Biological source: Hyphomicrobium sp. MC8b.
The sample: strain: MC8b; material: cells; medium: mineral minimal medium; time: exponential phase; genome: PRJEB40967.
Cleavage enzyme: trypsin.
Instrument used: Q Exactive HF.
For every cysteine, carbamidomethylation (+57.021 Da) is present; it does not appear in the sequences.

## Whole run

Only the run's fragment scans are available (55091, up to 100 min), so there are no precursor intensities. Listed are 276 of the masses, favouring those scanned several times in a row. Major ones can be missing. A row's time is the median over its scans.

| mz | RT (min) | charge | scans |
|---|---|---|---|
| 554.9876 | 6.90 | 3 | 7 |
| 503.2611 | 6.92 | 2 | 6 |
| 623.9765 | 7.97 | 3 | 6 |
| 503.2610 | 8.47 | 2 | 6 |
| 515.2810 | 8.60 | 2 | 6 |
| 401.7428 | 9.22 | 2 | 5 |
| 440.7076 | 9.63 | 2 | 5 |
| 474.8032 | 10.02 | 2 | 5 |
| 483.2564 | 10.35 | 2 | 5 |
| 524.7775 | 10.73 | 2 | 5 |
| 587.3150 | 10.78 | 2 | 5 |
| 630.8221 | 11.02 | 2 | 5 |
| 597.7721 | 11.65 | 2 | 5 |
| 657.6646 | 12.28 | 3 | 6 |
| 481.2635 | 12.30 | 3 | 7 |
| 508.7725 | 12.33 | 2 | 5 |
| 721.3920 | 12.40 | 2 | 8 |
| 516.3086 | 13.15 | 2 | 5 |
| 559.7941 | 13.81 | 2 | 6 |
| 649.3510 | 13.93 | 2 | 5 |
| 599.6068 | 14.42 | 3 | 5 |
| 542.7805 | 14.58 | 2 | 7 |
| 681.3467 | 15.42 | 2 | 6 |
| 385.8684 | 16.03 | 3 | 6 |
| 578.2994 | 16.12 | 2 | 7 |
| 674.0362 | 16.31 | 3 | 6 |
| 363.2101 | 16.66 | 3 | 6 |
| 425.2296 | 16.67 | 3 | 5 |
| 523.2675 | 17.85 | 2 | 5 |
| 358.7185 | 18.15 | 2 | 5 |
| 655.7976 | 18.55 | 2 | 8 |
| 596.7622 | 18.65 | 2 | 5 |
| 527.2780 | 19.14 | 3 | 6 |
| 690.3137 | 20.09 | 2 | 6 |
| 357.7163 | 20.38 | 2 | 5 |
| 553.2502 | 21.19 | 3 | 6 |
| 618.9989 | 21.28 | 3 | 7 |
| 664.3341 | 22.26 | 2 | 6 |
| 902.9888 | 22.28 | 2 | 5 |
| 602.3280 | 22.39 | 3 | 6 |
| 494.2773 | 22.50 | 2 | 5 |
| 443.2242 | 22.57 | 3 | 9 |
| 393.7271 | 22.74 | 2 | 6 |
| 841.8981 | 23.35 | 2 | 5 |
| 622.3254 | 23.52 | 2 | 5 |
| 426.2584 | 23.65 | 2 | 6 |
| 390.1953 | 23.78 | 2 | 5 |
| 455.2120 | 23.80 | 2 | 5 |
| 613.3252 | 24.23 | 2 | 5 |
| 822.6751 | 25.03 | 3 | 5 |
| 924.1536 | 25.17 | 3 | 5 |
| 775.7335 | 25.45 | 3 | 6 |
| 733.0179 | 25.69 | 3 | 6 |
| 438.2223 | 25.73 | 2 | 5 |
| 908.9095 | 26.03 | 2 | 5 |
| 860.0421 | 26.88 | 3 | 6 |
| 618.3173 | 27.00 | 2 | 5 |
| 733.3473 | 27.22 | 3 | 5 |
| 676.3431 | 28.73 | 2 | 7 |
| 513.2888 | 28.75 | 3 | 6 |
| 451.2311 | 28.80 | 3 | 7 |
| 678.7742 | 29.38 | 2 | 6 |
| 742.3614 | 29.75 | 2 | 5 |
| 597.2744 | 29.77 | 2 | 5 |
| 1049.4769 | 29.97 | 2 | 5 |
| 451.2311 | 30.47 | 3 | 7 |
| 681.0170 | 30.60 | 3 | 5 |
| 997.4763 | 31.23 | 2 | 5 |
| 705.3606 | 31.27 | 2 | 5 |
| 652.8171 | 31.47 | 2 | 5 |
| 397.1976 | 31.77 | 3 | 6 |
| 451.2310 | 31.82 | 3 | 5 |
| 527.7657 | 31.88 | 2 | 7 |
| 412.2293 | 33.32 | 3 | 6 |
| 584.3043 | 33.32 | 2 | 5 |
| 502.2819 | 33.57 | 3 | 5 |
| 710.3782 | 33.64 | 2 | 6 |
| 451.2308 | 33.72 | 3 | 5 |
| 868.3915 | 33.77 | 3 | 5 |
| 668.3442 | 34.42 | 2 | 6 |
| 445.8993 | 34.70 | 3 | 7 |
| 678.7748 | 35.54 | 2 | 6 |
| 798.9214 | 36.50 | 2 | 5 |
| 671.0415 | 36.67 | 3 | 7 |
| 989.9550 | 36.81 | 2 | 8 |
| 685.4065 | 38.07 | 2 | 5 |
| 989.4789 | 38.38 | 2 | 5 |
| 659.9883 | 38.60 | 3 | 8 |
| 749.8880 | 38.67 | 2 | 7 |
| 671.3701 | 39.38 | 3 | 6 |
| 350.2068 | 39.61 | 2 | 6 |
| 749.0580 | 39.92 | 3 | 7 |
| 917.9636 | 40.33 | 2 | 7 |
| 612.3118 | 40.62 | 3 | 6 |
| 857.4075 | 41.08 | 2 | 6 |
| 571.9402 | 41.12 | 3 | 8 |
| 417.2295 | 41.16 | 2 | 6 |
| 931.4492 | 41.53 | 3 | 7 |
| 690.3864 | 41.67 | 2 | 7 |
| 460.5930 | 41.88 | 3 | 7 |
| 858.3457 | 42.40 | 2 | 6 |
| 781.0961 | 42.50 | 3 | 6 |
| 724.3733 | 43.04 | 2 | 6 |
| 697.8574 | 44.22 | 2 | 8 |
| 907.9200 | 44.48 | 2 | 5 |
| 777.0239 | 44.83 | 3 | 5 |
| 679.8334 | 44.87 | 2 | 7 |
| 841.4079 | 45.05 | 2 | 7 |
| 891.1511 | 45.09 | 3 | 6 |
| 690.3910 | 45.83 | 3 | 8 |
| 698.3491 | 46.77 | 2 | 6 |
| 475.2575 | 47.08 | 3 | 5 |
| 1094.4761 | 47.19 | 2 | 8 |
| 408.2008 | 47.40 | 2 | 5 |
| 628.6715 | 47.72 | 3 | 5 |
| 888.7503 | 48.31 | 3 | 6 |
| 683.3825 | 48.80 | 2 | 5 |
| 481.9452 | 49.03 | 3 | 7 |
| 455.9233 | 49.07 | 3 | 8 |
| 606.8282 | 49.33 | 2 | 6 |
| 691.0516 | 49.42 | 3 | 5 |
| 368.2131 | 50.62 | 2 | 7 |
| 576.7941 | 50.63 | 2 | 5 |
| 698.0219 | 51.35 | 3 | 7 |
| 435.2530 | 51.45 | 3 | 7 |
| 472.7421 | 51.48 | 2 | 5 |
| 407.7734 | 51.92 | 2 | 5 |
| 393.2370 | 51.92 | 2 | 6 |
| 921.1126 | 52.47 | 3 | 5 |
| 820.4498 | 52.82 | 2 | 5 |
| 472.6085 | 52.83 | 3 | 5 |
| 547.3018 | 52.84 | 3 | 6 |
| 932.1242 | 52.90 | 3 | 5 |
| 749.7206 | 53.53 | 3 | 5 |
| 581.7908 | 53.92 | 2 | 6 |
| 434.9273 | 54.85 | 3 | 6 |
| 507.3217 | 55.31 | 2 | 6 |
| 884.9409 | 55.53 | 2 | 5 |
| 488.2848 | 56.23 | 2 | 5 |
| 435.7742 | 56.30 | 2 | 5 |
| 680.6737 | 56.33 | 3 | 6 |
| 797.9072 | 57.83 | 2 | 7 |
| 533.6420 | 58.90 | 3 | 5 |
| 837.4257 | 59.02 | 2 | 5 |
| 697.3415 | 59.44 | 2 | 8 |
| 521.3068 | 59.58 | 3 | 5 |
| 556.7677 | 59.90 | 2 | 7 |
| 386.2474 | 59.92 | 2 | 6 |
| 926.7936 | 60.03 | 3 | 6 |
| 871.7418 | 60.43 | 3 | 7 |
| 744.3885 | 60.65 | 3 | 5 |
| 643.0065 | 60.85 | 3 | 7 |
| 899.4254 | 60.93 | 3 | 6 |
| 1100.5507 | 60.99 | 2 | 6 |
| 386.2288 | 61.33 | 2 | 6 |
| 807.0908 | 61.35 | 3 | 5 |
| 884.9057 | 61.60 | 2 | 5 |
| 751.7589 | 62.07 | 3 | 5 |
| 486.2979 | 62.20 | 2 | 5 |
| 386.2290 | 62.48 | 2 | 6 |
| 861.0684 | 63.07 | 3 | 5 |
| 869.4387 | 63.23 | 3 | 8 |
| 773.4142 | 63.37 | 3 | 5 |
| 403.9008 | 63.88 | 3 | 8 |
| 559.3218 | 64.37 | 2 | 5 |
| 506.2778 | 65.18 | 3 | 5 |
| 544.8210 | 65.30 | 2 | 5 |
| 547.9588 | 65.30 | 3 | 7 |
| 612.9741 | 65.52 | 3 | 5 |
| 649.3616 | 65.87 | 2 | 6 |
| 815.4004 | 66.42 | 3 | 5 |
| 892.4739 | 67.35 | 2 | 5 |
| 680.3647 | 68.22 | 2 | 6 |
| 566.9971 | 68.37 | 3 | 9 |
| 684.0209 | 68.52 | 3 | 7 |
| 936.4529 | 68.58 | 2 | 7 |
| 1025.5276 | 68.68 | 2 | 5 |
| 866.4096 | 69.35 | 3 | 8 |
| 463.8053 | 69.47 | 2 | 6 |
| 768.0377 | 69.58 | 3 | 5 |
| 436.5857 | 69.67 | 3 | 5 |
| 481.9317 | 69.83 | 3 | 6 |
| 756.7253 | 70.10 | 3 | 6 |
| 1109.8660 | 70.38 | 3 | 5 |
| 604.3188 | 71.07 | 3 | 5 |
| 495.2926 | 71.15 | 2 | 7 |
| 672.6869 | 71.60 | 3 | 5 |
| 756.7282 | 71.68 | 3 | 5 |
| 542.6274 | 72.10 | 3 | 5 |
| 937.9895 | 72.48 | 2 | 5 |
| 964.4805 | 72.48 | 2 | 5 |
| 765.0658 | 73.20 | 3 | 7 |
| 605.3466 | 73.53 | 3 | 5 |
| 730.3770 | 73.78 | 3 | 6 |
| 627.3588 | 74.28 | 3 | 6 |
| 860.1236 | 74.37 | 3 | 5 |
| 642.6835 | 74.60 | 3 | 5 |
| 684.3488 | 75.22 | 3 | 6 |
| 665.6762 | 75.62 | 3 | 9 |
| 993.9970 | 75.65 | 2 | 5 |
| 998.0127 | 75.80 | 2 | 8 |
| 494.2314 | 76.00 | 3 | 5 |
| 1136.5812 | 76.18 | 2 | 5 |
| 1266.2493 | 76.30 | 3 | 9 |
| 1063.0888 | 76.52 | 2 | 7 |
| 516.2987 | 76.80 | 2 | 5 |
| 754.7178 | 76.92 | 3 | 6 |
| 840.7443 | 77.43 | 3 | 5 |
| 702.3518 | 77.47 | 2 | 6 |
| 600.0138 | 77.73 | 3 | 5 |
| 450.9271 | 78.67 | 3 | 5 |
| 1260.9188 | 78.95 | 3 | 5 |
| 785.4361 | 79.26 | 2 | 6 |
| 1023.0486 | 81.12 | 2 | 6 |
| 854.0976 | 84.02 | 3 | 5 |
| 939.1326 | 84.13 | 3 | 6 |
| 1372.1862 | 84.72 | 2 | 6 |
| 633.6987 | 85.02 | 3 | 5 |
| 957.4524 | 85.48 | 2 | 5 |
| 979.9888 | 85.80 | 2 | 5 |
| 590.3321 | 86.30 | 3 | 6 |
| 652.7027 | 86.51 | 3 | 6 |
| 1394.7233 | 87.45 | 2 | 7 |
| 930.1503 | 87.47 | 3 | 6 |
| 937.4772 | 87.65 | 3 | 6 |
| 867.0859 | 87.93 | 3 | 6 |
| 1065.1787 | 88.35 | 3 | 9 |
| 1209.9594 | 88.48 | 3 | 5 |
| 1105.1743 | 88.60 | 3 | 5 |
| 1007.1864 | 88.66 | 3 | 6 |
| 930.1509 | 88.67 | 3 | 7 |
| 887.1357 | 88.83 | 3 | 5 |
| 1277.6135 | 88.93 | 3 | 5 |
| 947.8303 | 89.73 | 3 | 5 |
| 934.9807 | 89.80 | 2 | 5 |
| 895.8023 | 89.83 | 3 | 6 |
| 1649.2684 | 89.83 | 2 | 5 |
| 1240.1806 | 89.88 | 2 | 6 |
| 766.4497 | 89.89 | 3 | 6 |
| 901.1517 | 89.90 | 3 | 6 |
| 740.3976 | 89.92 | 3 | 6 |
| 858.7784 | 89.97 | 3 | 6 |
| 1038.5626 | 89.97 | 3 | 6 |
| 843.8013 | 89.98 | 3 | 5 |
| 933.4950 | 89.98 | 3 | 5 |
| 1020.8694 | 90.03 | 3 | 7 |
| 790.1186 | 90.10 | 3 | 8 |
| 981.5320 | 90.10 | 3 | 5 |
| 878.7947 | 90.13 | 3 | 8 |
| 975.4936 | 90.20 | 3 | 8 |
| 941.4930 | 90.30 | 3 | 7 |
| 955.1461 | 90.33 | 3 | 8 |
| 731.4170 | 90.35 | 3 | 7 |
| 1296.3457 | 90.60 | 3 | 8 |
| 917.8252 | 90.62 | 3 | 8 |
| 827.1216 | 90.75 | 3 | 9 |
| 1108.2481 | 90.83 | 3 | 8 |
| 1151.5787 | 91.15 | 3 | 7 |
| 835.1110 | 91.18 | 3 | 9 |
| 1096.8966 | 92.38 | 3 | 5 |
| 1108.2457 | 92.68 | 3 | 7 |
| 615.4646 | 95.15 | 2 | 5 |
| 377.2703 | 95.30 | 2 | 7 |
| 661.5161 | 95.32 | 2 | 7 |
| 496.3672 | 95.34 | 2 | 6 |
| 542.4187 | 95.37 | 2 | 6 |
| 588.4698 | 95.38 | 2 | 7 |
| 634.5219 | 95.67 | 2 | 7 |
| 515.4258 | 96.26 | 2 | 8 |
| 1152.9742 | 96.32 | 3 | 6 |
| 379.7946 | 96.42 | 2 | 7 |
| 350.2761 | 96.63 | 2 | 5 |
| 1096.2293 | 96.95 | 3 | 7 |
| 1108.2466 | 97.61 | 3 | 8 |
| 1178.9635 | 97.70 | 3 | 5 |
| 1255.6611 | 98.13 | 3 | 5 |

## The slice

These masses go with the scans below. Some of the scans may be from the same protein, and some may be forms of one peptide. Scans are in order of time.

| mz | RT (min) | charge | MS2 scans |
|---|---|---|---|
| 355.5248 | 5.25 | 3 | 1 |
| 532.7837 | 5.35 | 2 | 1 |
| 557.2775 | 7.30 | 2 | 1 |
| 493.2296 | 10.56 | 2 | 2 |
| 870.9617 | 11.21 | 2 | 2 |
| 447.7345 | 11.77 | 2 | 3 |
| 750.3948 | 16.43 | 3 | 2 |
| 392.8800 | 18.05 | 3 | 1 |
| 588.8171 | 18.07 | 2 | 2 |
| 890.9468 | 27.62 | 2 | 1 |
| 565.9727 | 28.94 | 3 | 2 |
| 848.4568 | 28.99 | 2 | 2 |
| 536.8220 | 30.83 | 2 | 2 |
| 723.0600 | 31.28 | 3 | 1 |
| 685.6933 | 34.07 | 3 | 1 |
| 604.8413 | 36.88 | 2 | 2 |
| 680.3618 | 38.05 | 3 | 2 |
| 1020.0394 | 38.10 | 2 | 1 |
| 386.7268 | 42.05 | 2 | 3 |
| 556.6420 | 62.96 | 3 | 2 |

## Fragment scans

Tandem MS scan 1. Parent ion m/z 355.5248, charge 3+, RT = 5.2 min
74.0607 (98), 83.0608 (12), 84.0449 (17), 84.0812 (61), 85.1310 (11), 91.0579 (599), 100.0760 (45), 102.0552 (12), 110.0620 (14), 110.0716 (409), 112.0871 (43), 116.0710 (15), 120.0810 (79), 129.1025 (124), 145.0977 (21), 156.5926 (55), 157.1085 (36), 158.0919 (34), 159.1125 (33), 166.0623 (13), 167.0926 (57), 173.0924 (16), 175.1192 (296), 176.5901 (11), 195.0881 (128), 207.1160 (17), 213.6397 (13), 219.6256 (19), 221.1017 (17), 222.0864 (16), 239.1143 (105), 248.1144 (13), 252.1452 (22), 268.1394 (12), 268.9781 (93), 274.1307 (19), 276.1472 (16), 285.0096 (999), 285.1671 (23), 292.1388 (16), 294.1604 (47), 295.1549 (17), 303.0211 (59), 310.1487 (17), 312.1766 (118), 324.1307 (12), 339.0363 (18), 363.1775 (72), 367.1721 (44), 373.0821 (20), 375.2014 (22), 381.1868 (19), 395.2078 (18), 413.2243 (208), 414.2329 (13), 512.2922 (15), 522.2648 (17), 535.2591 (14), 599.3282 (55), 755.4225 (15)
Ranking:
1) ATHGVSVTHR	0.99
Source protein: Large ribosomal subunit protein uL3 (rplC, A0A1I7NCT9, Hyphomicrobium facile)
Annotated peaks:
74.0607	immonium T
110.0716	immonium H
112.0871	immonium R-NH3
145.0977	a2
156.5926	y2++
157.1085	y1-H2O
158.0919	y1-NH3
173.0924	b2
175.1192	y1
207.1160	y3++
268.1394	b6-H2O++
292.1388	b3-H2O
295.1549	y2-NH3
310.1487	b3
312.1766	y2
367.1721	b4
381.1868	internal HGVS
395.2078	y3-H2O
413.2243	y3
512.2922	y4
535.2591	b6-H2O
599.3282	y5
755.4225	y7

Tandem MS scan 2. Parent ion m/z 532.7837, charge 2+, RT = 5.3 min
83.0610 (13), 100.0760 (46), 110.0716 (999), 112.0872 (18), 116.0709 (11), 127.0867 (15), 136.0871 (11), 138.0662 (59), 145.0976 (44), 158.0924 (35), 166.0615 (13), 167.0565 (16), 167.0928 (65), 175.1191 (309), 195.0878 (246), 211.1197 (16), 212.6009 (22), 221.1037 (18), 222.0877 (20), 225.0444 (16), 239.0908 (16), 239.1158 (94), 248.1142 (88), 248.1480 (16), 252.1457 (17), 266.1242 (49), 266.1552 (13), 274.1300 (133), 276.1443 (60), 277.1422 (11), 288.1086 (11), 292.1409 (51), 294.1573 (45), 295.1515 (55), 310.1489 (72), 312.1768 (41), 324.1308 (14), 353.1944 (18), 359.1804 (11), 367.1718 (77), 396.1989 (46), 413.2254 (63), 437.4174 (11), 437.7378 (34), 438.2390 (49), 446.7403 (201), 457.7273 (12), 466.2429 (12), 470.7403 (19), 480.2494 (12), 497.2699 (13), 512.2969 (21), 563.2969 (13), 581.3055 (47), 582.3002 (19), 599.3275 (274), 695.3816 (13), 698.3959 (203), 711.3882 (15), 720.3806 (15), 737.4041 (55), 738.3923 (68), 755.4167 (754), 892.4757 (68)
Same neutral mass as scan 1, at another charge and at about the same time. Shared peaks include that scan's b3, b4, y1, y2, y3, y4, y5 and y7.
Ranking:
1) ATHGVSVTHR	0.99
Source protein: Large ribosomal subunit protein uL3 (rplC, A0A1I7NCT9, Hyphomicrobium facile)
Annotated peaks:
110.0716	immonium H
112.0872	immonium R-NH3
145.0976	a2
158.0924	y1-NH3
167.0928	internal HG-CO
175.1191	y1
195.0878	internal HG
211.1197	internal TH-CO
221.1037	internal TH-H2O
239.1158	internal TH
277.1422	b6++
292.1409	b3-H2O
294.1573	internal HGV
295.1515	y2-NH3
310.1489	b3
312.1768	y2
367.1718	b4
396.1989	y3-NH3
413.2254	y3
437.7378	y8-H2O++
446.7403	y8++
466.2429	b5
497.2699	y9++
512.2969	y4
581.3055	y5-H2O
582.3002	y5-NH3
599.3275	y5
698.3959	y6
737.4041	y7-H2O
738.3923	y7-NH3
755.4167	y7
892.4757	y8

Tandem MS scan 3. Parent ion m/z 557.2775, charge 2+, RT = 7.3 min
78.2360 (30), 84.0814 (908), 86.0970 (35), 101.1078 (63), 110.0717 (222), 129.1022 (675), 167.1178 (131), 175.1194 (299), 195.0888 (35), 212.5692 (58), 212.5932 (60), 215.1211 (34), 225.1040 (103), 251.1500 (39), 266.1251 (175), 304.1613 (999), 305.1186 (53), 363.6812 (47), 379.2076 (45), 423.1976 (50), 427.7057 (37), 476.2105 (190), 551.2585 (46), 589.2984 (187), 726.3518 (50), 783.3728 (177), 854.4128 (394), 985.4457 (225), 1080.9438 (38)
Ranking:
1) KMAGHLGDER	0.99
Source protein: a variant or close relative of Large ribosomal subunit protein uL3 (rplC, A0A1I7NCT9, Hyphomicrobium facile)
Annotated peaks:
84.0814	immonium K-NH3
86.0970	immonium L/I
101.1078	a1
110.0717	immonium H
175.1194	y1
195.0888	internal GH
251.1500	internal HL
266.1251	internal AGH
304.1613	y2
363.6812	y6++
379.2076	internal AGHL
423.1976	internal HLGD
427.7057	y8++
476.2105	y4
589.2984	y5
726.3518	y6
783.3728	y7
854.4128	y8
985.4457	y9

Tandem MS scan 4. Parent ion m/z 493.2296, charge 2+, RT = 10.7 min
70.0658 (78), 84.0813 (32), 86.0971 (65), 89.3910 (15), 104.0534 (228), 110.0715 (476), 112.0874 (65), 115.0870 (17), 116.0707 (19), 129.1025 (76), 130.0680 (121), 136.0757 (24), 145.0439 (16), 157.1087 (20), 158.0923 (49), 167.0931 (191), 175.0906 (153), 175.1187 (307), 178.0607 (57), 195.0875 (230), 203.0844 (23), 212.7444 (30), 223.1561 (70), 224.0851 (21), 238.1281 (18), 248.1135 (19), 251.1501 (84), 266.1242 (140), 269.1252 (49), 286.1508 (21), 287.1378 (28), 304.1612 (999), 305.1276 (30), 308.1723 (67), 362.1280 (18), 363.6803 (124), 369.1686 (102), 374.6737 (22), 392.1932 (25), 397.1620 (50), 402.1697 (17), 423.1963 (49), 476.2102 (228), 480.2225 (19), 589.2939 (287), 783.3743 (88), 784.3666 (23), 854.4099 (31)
Compared with scan 3, the neutral mass is about 128.10 Da lighter. Recurring here: scan 3's y1, y2, y4, y5, y6++, y7 and y8.
Ranking:
1) MAGHLGDER	0.99
Source protein: a variant or close relative of Large ribosomal subunit protein uL3 (rplC, A0A1I7NCT9, Hyphomicrobium facile)
Annotated peaks:
86.0971	immonium L/I
104.0534	immonium M
110.0715	immonium H
112.0874	immonium R-NH3
157.1087	y1-H2O
158.0923	y1-NH3
167.0931	internal GH-CO
175.0906	a2
175.1187	y1
195.0875	internal GH
203.0844	b2
223.1561	internal HL-CO
251.1501	internal HL
266.1242	internal AGH
286.1508	y2-H2O
287.1378	y2-NH3
304.1612	y2
308.1723	internal GHL
363.6803	y6++
369.1686	a4
392.1932	y7++
397.1620	b4
423.1963	internal HLGD
476.2102	y4
589.2939	y5
783.3743	y7
854.4099	y8

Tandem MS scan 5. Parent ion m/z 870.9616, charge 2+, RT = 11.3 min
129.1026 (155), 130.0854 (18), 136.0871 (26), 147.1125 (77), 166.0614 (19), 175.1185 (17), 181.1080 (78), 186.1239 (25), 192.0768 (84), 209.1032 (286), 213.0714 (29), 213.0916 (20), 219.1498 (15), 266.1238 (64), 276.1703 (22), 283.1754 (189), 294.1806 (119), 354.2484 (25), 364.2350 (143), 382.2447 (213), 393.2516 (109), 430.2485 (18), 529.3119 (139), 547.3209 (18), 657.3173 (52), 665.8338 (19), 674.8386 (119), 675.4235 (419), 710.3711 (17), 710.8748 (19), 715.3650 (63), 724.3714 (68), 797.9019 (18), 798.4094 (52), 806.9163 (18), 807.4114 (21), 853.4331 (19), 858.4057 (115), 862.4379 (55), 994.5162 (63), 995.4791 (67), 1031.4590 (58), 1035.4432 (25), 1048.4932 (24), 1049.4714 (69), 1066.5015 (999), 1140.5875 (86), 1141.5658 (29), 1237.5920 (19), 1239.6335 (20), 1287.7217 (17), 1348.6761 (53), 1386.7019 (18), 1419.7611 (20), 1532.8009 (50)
Ranking: unidentified

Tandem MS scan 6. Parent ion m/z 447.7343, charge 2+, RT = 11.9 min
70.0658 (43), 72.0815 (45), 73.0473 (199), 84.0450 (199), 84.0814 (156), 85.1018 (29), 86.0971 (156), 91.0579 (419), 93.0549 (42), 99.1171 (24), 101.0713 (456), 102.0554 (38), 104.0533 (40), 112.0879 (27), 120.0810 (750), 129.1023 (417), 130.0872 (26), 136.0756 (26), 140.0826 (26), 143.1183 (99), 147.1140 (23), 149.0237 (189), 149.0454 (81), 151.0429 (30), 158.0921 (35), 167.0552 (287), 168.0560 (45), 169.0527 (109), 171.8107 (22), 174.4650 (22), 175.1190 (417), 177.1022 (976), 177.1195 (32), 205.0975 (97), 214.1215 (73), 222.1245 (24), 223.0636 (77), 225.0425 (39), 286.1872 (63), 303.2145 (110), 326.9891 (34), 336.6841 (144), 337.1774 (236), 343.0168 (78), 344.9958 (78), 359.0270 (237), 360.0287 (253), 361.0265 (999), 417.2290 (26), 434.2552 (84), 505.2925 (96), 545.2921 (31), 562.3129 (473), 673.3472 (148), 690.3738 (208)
Ranking:
1) GFQGAMKR	0.99
Source protein: Large ribosomal subunit protein uL3 (rplC, A0A1I7NCT9, Hyphomicrobium facile)
Annotated peaks:
84.0450	immonium Q-NH3
84.0814	immonium K-NH3
101.0713	immonium Q
104.0533	immonium M
112.0879	immonium R-NH3
120.0810	immonium F
158.0921	y1-NH3
175.1190	y1
177.1022	a2
205.0975	b2
286.1872	y2-NH3
303.2145	y2
337.1774	y6-NH3++
417.2290	y3-NH3
434.2552	y3
505.2925	y4
545.2921	y5-NH3
562.3129	y5
673.3472	y6-NH3
690.3738	y6

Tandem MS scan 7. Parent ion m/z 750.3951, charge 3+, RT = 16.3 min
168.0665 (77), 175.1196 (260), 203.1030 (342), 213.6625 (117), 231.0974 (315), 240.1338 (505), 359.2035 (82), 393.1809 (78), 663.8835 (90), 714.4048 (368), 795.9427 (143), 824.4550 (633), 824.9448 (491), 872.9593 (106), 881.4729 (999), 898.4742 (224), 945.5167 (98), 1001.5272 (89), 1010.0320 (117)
Ranking:
1) TEEKNGYTAIQVGGGTRKPSR	0.90
Source protein: Large ribosomal subunit protein uL3 (rplC, A0A1I7NCT9, Hyphomicrobium facile)
Annotated peaks:
175.1196	y1
203.1030	a2
231.0974	b2
359.2035	y3
663.8835	y13++
714.4048	y14++
795.9427	y15++
824.4550	y16++
872.9593	y17-NH3++
881.4729	y17++
898.4742	y9-NH3
945.5167	y18++
1001.5272	y19-NH3++
1010.0320	y19++

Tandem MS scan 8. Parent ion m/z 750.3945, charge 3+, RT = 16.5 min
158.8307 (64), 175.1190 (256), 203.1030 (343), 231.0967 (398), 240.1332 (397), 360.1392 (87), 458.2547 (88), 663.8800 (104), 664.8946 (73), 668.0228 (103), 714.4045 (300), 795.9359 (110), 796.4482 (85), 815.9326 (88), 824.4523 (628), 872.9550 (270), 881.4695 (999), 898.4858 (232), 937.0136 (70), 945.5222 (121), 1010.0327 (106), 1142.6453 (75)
The same precursor as scan 7 and at about the same time. Recurring here: that scan's y1, y13++, y14++, y15++, y16++, y17++, y18++ and y19++.
Ranking:
1) TEEKNGYTAIQVGGGTRKPSR	0.99
Source protein: Large ribosomal subunit protein uL3 (rplC, A0A1I7NCT9, Hyphomicrobium facile)
Annotated peaks:
175.1190	y1
203.1030	a2
231.0967	b2
360.1392	b3
458.2547	y9++
663.8800	y13++
714.4045	y14++
795.9359	y15++
815.9326	y16-NH3++
824.4523	y16++
872.9550	y17-NH3++
881.4695	y17++
898.4858	y9-NH3
937.0136	y18-NH3++
945.5222	y18++
1010.0327	y19++
1142.6453	y11

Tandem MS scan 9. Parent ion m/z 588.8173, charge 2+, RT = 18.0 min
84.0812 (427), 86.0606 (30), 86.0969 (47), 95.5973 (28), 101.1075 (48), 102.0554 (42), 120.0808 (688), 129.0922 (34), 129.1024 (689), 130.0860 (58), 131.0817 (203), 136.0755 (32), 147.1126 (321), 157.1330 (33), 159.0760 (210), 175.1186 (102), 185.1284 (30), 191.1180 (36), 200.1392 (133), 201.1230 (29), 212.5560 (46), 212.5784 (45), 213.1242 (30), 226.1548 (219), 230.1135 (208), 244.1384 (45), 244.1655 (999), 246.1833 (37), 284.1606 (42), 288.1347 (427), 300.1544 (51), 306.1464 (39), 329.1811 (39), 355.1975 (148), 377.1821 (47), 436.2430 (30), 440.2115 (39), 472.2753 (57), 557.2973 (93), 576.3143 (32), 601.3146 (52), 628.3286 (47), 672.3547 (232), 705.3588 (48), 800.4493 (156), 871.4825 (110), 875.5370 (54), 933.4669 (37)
Ranking:
1) GTFAKAEVEPK	0.99
Source protein: Large ribosomal subunit protein uL3 (rplC, A0A1I7NCT9, Hyphomicrobium facile)
Annotated peaks:
84.0812	immonium K-NH3
101.1075	immonium K
102.0554	immonium E
120.0808	immonium F
129.1024	y1-H2O
130.0860	y1-NH3
131.0817	a2
147.1126	y1
159.0760	b2
200.1392	internal AK
226.1548	y2-H2O
244.1384	b5-H2O++
244.1655	y2
288.1347	b3-H2O
300.1544	internal AEV
306.1464	b3
329.1811	internal KAE
355.1975	y3-H2O
377.1821	b4
436.2430	y8++
472.2753	y4
576.3143	b6
601.3146	y5
672.3547	y6
705.3588	b7
800.4493	y7
871.4825	y8
933.4669	b9

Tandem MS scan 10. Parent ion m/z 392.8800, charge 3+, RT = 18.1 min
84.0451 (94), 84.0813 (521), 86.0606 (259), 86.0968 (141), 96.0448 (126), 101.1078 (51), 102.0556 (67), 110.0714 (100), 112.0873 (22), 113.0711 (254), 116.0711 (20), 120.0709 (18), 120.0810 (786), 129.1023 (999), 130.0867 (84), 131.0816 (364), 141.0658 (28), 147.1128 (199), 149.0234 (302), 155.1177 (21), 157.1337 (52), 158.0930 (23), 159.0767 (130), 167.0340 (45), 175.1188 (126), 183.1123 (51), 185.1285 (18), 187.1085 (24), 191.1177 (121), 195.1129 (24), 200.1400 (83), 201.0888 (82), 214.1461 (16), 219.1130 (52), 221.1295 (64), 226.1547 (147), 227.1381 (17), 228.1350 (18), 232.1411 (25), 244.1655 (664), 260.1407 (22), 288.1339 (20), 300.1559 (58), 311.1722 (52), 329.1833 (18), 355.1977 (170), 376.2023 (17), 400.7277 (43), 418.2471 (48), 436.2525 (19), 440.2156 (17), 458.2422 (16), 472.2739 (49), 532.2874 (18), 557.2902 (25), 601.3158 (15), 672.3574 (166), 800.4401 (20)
Same neutral mass as scan 9, at another charge and at about the same time. Recurring here: that scan's b2, y1, y2, y4, y5, y6, y7 and y8++.
Ranking:
1) GTFAKAEVEPK	0.99
Source protein: Large ribosomal subunit protein uL3 (rplC, A0A1I7NCT9, Hyphomicrobium facile)
Annotated peaks:
84.0451	immonium E-H2O
84.0813	immonium K-NH3
101.1078	immonium K
102.0556	immonium E
120.0810	immonium F
129.1023	y1-H2O
130.0867	y1-NH3
131.0816	a2
141.0658	b2-H2O
147.1128	y1
159.0767	b2
187.1085	y3++
226.1547	y2-H2O
227.1381	y2-NH3
244.1655	y2
288.1339	b3-H2O
300.1559	internal AEV
311.1722	internal KAE-H2O
329.1833	internal KAE
355.1977	y3-H2O
400.7277	y7++
418.2471	internal FAKA
436.2525	y8++
472.2739	y4
601.3158	y5
672.3574	y6
800.4401	y7

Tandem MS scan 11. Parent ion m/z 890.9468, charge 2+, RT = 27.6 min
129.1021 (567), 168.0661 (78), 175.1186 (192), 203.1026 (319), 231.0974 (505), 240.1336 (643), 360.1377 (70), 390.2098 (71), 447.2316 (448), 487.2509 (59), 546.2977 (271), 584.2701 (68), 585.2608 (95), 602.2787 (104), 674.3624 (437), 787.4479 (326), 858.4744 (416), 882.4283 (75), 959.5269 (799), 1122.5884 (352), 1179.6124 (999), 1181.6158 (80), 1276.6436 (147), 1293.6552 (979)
Relative to scan 8, the neutral mass is about 468.28 Da lighter. Recurring here: that scan's b2, b3 and y1. Moved by the same mass: that scan's y11 to 674.3624 (y7 here).
Ranking:
1) TEEKNGYTAIQVGGGTR	0.99
Source protein: Large ribosomal subunit protein uL3 (rplC, A0A1I7NCT9, Hyphomicrobium facile)
Annotated peaks:
175.1186	y1
203.1026	a2
231.0974	b2
360.1377	b3
390.2098	y4
447.2316	y5
546.2977	y6
584.2701	b5-H2O
602.2787	b5
674.3624	y7
787.4479	y8
858.4744	y9
882.4283	p-NH3++
959.5269	y10
1122.5884	y11
1179.6124	y12
1293.6552	y13

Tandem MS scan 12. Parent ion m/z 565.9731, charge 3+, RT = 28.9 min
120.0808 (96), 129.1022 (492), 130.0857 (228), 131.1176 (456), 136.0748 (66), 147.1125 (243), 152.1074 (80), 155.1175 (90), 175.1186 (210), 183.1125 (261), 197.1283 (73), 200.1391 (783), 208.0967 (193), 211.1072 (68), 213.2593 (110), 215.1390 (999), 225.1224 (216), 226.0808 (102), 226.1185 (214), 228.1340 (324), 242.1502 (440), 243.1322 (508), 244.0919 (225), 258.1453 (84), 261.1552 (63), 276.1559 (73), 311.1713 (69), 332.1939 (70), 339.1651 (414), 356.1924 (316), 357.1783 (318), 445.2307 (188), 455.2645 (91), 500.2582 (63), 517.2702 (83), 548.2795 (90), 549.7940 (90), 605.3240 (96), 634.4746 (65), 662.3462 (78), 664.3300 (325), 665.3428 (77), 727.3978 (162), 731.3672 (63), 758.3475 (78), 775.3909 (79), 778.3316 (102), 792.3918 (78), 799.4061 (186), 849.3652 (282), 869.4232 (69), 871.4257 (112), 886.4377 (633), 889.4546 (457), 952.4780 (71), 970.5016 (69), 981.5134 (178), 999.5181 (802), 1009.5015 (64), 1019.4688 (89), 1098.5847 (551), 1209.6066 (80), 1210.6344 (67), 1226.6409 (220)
Ranking:
1) LENLQVLAH(+15.99)RTEEK	0.40
Source protein: Large ribosomal subunit protein uL3 (rplC, A0A1I7NCT9, Hyphomicrobium facile), if the peptide is right
Annotated peaks:
129.1022	y1-H2O
130.0857	y1-NH3
147.1125	y1
200.1391	internal NL-CO
215.1390	a2
225.1224	b2-H2O
226.0808	internal EN-H2O
228.1340	internal NL
242.1502	internal LQ
243.1322	b2
244.0919	internal EN
258.1453	y2-H2O
276.1559	y2
339.1651	b3-H2O
356.1924	internal NLQ
357.1783	b3
500.2582	y8++
549.7940	y9++
605.3240	y10-NH3++
662.3462	y5
727.3978	y12++
775.3909	b13++
869.4232	y7-NH3
886.4377	y7
981.5134	y8-H2O
999.5181	y8
1098.5847	y9
1209.6066	y10-NH3
1226.6409	y10

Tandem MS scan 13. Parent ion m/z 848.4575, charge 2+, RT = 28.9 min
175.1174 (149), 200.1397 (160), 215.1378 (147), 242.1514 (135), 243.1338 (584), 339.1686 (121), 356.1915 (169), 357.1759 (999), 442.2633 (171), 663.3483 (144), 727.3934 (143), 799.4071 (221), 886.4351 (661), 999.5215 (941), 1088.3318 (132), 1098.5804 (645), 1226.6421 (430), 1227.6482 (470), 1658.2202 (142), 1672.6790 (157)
Ranking:
1) LENLQVLAH(+15.99)RTEEK	0.30
Source protein: Large ribosomal subunit protein uL3 (rplC, A0A1I7NCT9, Hyphomicrobium facile), if the peptide is right
Annotated peaks:
215.1378	a2
242.1514	internal LQ
243.1338	b2
339.1686	b3-H2O
356.1915	internal NLQ
357.1759	b3
727.3934	y12++
886.4351	y7
999.5215	y8
1098.5804	y9
1226.6421	y10
1227.6482	y10 isotope

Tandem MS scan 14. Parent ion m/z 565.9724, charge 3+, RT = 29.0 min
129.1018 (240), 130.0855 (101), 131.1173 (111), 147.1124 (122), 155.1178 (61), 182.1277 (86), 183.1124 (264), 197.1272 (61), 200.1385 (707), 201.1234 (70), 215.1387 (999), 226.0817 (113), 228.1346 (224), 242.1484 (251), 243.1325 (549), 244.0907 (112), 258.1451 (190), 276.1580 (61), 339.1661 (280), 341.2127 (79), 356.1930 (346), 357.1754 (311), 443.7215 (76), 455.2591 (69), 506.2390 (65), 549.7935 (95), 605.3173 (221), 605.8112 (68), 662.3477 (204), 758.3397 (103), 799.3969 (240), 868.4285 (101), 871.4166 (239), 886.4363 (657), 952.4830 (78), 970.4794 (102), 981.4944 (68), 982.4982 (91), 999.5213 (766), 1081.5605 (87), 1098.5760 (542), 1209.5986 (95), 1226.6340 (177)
Ranking:
1) LENLQVLAH(+15.99)RTEEK	0.55
Source protein: Large ribosomal subunit protein uL3 (rplC, A0A1I7NCT9, Hyphomicrobium facile), if the peptide is right
Annotated peaks:
129.1018	y1-H2O
130.0855	y1-NH3
147.1124	y1
200.1385	internal NL-CO
215.1387	a2
226.0817	internal EN-H2O
228.1346	internal NL
242.1484	internal LQ
243.1325	b2
244.0907	internal EN
258.1451	y2-H2O
276.1580	y2
339.1661	b3-H2O
356.1930	internal NLQ
357.1754	b3
443.7215	y7++
455.2591	internal NLQV
506.2390	y4
549.7935	y9++
605.3173	y10-NH3++
662.3477	y5
868.4285	y7-H2O
886.4363	y7
981.4944	y8-H2O
982.4982	y8-NH3
999.5213	y8
1081.5605	y9-NH3
1098.5760	y9
1209.5986	y10-NH3
1226.6340	y10

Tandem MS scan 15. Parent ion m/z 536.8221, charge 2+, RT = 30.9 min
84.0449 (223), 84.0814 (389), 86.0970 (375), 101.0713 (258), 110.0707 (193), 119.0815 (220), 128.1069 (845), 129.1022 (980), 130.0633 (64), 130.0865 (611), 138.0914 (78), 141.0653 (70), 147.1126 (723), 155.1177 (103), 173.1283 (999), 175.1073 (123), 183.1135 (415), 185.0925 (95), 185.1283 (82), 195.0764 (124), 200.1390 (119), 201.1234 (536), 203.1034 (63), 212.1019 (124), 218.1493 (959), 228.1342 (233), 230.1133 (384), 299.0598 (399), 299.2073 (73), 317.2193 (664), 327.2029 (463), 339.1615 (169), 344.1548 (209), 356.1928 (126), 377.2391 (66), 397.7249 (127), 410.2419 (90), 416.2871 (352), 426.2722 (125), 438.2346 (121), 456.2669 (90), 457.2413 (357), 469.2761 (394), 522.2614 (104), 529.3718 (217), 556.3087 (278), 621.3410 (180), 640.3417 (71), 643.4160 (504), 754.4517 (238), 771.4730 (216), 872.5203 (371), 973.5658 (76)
Ranking:
1) VTTQNLVVAK	0.99
Source protein: Large ribosomal subunit protein uL3 (rplC, A0A1I7NCT9, Hyphomicrobium facile)
Annotated peaks:
84.0449	immonium Q-NH3
84.0814	immonium K-NH3
86.0970	immonium L/I
101.0713	immonium Q
129.1022	y1-H2O
130.0865	y1-NH3
147.1126	y1
173.1283	a2
175.1073	internal TT-CO
183.1135	b2-H2O
185.0925	internal TT-H2O
200.1390	y2-H2O
201.1234	b2
203.1034	internal TT
212.1019	internal TQ-H2O
218.1493	y2
228.1342	internal NL
230.1133	internal TQ
299.2073	y3-H2O
317.2193	y3
327.2029	internal NLV
344.1548	internal TQN
356.1928	internal QNL
416.2871	y4
426.2722	internal NLVV
457.2413	internal TQNL
529.3718	y5
643.4160	y6
754.4517	y7-NH3
771.4730	y7
872.5203	y8
973.5658	y9

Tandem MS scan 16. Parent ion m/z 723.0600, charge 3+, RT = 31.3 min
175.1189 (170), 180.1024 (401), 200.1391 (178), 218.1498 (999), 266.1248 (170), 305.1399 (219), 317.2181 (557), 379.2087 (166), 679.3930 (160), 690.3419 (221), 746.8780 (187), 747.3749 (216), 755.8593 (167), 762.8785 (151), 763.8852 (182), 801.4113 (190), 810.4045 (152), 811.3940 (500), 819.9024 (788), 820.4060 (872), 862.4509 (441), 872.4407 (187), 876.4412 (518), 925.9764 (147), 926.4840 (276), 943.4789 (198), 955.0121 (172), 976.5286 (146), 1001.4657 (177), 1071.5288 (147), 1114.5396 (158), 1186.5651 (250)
Ranking:
1) KMAGHLGDERVTTQNLVVAK	0.90
Source protein: a variant or close relative of Large ribosomal subunit protein uL3 (rplC, A0A1I7NCT9, Hyphomicrobium facile)
Annotated peaks:
200.1391	y2-H2O
218.1498	y2
266.1248	internal AGH
317.2181	y3
379.2087	internal AGHL
679.3930	y12++
690.3419	b13-NH3++
762.8785	b14++
811.3940	b15-NH3++
819.9024	b15++
820.4060	b15++ isotope
876.4412	b16++
925.9764	b17++
926.4840	b17++ isotope

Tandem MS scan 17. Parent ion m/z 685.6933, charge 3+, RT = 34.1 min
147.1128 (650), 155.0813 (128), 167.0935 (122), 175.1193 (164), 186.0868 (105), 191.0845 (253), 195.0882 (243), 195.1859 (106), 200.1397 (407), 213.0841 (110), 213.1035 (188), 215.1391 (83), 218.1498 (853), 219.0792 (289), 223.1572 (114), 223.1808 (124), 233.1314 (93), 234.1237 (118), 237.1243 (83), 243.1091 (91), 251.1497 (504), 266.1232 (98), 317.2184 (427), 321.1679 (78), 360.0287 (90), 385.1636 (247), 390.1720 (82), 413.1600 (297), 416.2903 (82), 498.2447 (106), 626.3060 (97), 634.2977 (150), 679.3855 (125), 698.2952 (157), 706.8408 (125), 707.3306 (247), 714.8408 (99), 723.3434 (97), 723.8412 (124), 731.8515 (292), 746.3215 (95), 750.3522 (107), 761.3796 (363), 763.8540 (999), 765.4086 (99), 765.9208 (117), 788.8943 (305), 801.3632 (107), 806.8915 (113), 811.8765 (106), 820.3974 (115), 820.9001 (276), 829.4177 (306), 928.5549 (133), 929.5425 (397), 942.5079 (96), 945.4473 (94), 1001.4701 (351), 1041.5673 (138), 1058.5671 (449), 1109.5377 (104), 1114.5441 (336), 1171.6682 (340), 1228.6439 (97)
Compared with scan 16, the neutral mass is about 112.10 Da lighter. The peaks in common include that scan's y2, y3 and y12++. Shifted by that mass, divided by the ion's charge: that scan's b14++ to 706.8408 (b13++ here), b15++ to 763.8540 (b14++ here), b16++ to 820.3974 (b15++ here).
Ranking:
1) M(+15.99)AGHLGDERVTTQNLVVAK	0.99
Source protein: a variant or close relative of Large ribosomal subunit protein uL3 (rplC, A0A1I7NCT9, Hyphomicrobium facile)
Annotated peaks:
147.1128	y1
155.0813	b2-CH4SO
191.0845	a2
200.1397	y2-H2O
218.1498	y2
219.0792	b2
266.1232	internal AGH
317.2184	y3
385.1636	a4
413.1600	b4
416.2903	y4
634.2977	b12-NH3++
679.3855	y12++
698.2952	b7
706.8408	b13++
763.8540	b14++
765.4086	y14++
811.8765	b15-NH3++
820.3974	b15++

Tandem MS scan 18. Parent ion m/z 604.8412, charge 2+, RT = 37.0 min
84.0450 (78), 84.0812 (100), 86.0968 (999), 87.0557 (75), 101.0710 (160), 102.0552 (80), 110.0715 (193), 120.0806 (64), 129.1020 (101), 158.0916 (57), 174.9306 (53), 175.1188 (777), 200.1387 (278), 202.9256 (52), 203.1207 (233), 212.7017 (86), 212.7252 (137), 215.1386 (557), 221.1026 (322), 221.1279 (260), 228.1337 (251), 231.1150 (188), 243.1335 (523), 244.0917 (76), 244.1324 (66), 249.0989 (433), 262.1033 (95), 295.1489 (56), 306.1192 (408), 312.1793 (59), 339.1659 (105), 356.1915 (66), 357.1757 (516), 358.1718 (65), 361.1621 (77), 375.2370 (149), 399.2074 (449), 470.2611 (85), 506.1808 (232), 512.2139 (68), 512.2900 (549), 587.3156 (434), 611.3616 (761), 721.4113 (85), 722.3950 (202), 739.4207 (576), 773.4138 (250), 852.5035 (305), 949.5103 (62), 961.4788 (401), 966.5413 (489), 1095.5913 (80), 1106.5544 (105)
Ranking:
1) LENLQVLSHR	0.99
Source protein: a variant or close relative of Large ribosomal subunit protein uL3 (rplC, A0A1I7NCT9, Hyphomicrobium facile)
Annotated peaks:
84.0450	immonium E-H2O
86.0968	immonium L/I
87.0557	immonium N
101.0710	immonium Q
102.0552	immonium E
110.0715	immonium H
158.0916	y1-NH3
175.1188	y1
200.1387	internal NL-CO
215.1386	a2
228.1337	internal NL
243.1335	b2
244.0917	internal EN
295.1489	y2-NH3
312.1793	y2
339.1659	b3-H2O
356.1915	internal NLQ
357.1757	b3
399.2074	y3
470.2611	b4
512.2900	y4
611.3616	y5
721.4113	y6-H2O
722.3950	y6-NH3
739.4207	y6
852.5035	y7
949.5103	y8-NH3
966.5413	y8
1095.5913	y9

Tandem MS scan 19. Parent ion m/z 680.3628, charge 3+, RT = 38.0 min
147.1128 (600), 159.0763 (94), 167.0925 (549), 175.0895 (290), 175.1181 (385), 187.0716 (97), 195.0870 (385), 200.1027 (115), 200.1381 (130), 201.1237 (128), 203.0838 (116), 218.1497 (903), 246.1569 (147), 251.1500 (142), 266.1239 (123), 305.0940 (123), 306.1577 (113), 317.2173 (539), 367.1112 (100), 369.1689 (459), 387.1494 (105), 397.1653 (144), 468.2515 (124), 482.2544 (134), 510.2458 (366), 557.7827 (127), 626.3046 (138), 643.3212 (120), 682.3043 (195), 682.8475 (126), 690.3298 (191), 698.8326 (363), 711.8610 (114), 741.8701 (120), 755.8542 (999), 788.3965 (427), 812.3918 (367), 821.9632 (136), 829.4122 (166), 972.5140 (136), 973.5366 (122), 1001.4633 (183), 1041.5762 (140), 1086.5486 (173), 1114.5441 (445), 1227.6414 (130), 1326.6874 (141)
Relative to scan 17, the neutral mass is about 15.99 Da lighter. Shared peaks include scan 17's y1, y2 and y3. Moved by the same mass, divided by the ion's charge: scan 17's b2 to 203.0838, b4 to 397.1653, b7 to 682.3043, b13++ to 698.8326, b14++ to 755.8542.
Ranking:
1) MAGHLGDERVTTQNLVVAK	0.99
Source protein: a variant or close relative of Large ribosomal subunit protein uL3 (rplC, A0A1I7NCT9, Hyphomicrobium facile)
Annotated peaks:
147.1128	y1
167.0925	internal GH-CO
175.0895	a2
195.0870	internal GH
200.1381	y2-H2O
201.1237	y2-NH3
203.0838	b2
218.1497	y2
251.1500	internal HL
266.1239	internal AGH
317.2173	y3
369.1689	a4
397.1653	b4
482.2544	a5
510.2458	b5
682.3043	b7
690.3298	b13-NH3++
698.8326	b13++
755.8542	b14++
812.3918	b15++
821.9632	y15++

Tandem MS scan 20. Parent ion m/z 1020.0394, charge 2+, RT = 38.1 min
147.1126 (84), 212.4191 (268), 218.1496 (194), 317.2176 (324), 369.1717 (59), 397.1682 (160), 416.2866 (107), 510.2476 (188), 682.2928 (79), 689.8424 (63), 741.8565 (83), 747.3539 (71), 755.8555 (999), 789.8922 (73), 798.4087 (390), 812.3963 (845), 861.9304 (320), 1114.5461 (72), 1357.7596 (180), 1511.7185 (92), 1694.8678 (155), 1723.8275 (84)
The same neutral mass as scan 19, at another charge and at about the same time. Recurring here: scan 19's b4, b5, b7, b14++, b15++, y1, y2 and y3.
Ranking:
1) MAGHLGDERVTTQNLVVAK	0.90
Source protein: a variant or close relative of Large ribosomal subunit protein uL3 (rplC, A0A1I7NCT9, Hyphomicrobium facile)
Annotated peaks:
147.1126	y1
218.1496	y2
317.2176	y3
369.1717	a4
397.1682	b4
416.2866	y4
510.2476	b5
682.2928	b7
755.8555	b14++
812.3963	b15++
861.9304	b16++

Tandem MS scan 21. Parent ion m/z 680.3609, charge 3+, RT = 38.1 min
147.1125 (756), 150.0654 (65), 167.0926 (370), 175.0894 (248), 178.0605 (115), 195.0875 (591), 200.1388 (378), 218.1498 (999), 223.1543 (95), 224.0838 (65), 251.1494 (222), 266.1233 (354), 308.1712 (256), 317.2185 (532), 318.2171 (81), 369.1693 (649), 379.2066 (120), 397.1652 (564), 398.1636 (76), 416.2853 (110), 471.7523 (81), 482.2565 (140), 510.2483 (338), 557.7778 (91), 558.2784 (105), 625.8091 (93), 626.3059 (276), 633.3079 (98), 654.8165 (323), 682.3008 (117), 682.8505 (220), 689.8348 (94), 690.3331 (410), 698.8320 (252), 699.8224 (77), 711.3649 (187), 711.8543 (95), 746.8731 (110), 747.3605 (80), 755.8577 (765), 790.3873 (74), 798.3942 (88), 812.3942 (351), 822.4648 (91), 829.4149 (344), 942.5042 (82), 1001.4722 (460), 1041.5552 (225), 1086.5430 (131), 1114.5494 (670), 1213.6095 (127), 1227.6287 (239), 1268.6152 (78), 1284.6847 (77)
The same neutral mass as scan 20, at another charge and at about the same time. Recurring here: scan 20's b5, b7, b14++, b15++, y1, y2, y3 and y4.
Ranking:
1) MAGHLGDERVTTQNLVVAK	0.99
Source protein: a variant or close relative of Large ribosomal subunit protein uL3 (rplC, A0A1I7NCT9, Hyphomicrobium facile)
Annotated peaks:
147.1125	y1
167.0926	internal GH-CO
175.0894	a2
195.0875	internal GH
200.1388	y2-H2O
218.1498	y2
223.1543	internal HL-CO
251.1494	internal HL
266.1233	internal AGH
308.1712	internal GHL
317.2185	y3
369.1693	a4
379.2066	internal AGHL
397.1652	b4
416.2853	y4
482.2565	a5
510.2483	b5
682.3008	b7
689.8348	b13-H2O++
698.8320	b13++
755.8577	b14++
812.3942	b15++
1268.6152	b12

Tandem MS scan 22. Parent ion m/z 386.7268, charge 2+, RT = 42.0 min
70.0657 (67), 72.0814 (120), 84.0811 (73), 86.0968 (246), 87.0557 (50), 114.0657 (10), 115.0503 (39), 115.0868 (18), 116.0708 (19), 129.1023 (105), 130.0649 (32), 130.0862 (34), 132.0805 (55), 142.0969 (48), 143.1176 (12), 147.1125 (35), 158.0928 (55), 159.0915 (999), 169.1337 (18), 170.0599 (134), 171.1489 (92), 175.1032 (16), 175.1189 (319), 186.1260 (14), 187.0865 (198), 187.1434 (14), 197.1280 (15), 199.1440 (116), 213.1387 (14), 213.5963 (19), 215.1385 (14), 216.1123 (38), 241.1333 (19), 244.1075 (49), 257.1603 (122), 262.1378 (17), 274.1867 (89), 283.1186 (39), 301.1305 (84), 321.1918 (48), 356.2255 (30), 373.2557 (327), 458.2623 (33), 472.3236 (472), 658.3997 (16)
Ranking:
1) GGWVVVR	0.99
Source protein: Large ribosomal subunit protein uL3 (rplC, A0A1I7NCT9, Hyphomicrobium facile)
Annotated peaks:
72.0814	immonium V
87.0557	a2
115.0503	b2
158.0928	y1-NH3
159.0915	immonium W
171.1489	internal VV-CO
175.1189	y1
199.1440	internal VV
216.1123	internal GW-CO
244.1075	internal GW
257.1603	y2-NH3
274.1867	y2
283.1186	b3-H2O
301.1305	b3
321.1918	y5-NH3++
356.2255	y3-NH3
373.2557	y3
472.3236	y4
658.3997	y5

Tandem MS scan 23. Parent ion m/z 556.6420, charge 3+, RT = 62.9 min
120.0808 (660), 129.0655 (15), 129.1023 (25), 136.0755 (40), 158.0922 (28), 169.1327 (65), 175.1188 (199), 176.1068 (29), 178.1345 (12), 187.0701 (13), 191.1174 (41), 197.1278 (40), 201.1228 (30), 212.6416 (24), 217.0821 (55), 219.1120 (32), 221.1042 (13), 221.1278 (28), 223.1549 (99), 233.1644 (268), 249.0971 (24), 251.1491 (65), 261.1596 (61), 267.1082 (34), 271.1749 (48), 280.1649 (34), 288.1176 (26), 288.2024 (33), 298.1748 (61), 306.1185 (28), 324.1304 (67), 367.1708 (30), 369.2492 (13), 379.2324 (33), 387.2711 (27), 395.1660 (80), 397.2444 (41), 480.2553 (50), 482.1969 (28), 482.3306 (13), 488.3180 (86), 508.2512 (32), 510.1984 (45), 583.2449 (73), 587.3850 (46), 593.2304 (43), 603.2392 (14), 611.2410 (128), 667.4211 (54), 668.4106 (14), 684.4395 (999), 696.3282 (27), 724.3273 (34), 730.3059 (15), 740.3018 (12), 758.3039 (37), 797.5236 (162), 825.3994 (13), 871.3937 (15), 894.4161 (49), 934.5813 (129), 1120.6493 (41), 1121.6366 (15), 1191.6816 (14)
Ranking: no peptide assigned

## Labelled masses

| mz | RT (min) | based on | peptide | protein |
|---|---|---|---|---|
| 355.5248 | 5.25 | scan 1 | ATHGVSVTHR | rplC |
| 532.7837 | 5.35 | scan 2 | ATHGVSVTHR | rplC |
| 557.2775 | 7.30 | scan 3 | KMAGHLGDER | a variant or close relative of rplC |
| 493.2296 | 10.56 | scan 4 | MAGHLGDER | a variant or close relative of rplC |
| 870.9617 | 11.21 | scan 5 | unknown | - |
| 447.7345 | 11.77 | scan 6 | GFQGAMKR | rplC |
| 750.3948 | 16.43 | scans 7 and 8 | TEEKNGYTAIQVGGGTRKPSR | rplC |
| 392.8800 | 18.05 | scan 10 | GTFAKAEVEPK | rplC |
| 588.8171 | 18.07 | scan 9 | GTFAKAEVEPK | rplC |
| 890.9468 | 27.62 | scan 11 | TEEKNGYTAIQVGGGTR | rplC |
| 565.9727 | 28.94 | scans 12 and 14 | LENLQVLAH(+15.99)RTEEK (uncertain) | rplC, if the peptide is right |
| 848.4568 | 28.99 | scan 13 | LENLQVLAH(+15.99)RTEEK (only a guess) | rplC, if the peptide is right |
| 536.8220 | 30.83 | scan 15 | VTTQNLVVAK | rplC |
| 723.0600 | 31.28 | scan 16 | KMAGHLGDERVTTQNLVVAK | a variant or close relative of rplC |
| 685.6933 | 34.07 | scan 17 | M(+15.99)AGHLGDERVTTQNLVVAK | a variant or close relative of rplC |
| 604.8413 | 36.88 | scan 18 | LENLQVLSHR | a variant or close relative of rplC |
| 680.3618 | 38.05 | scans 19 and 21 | MAGHLGDERVTTQNLVVAK | a variant or close relative of rplC |
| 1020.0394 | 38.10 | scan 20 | MAGHLGDERVTTQNLVVAK | a variant or close relative of rplC |
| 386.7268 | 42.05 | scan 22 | GGWVVVR | rplC |
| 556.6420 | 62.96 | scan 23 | unknown | - |

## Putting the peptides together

- Scans 1, 2, 3, 4, 6, 7, 8, 9, 10, 11, 15, 16, 17, 18, 19, 20, 21 and 22: 12 peptides of Large ribosomal subunit protein uL3 (rplC, A0A1I7NCT9, Hyphomicrobium facile) or of its close relatives. Scans 12, 13 and 14 may belong here too.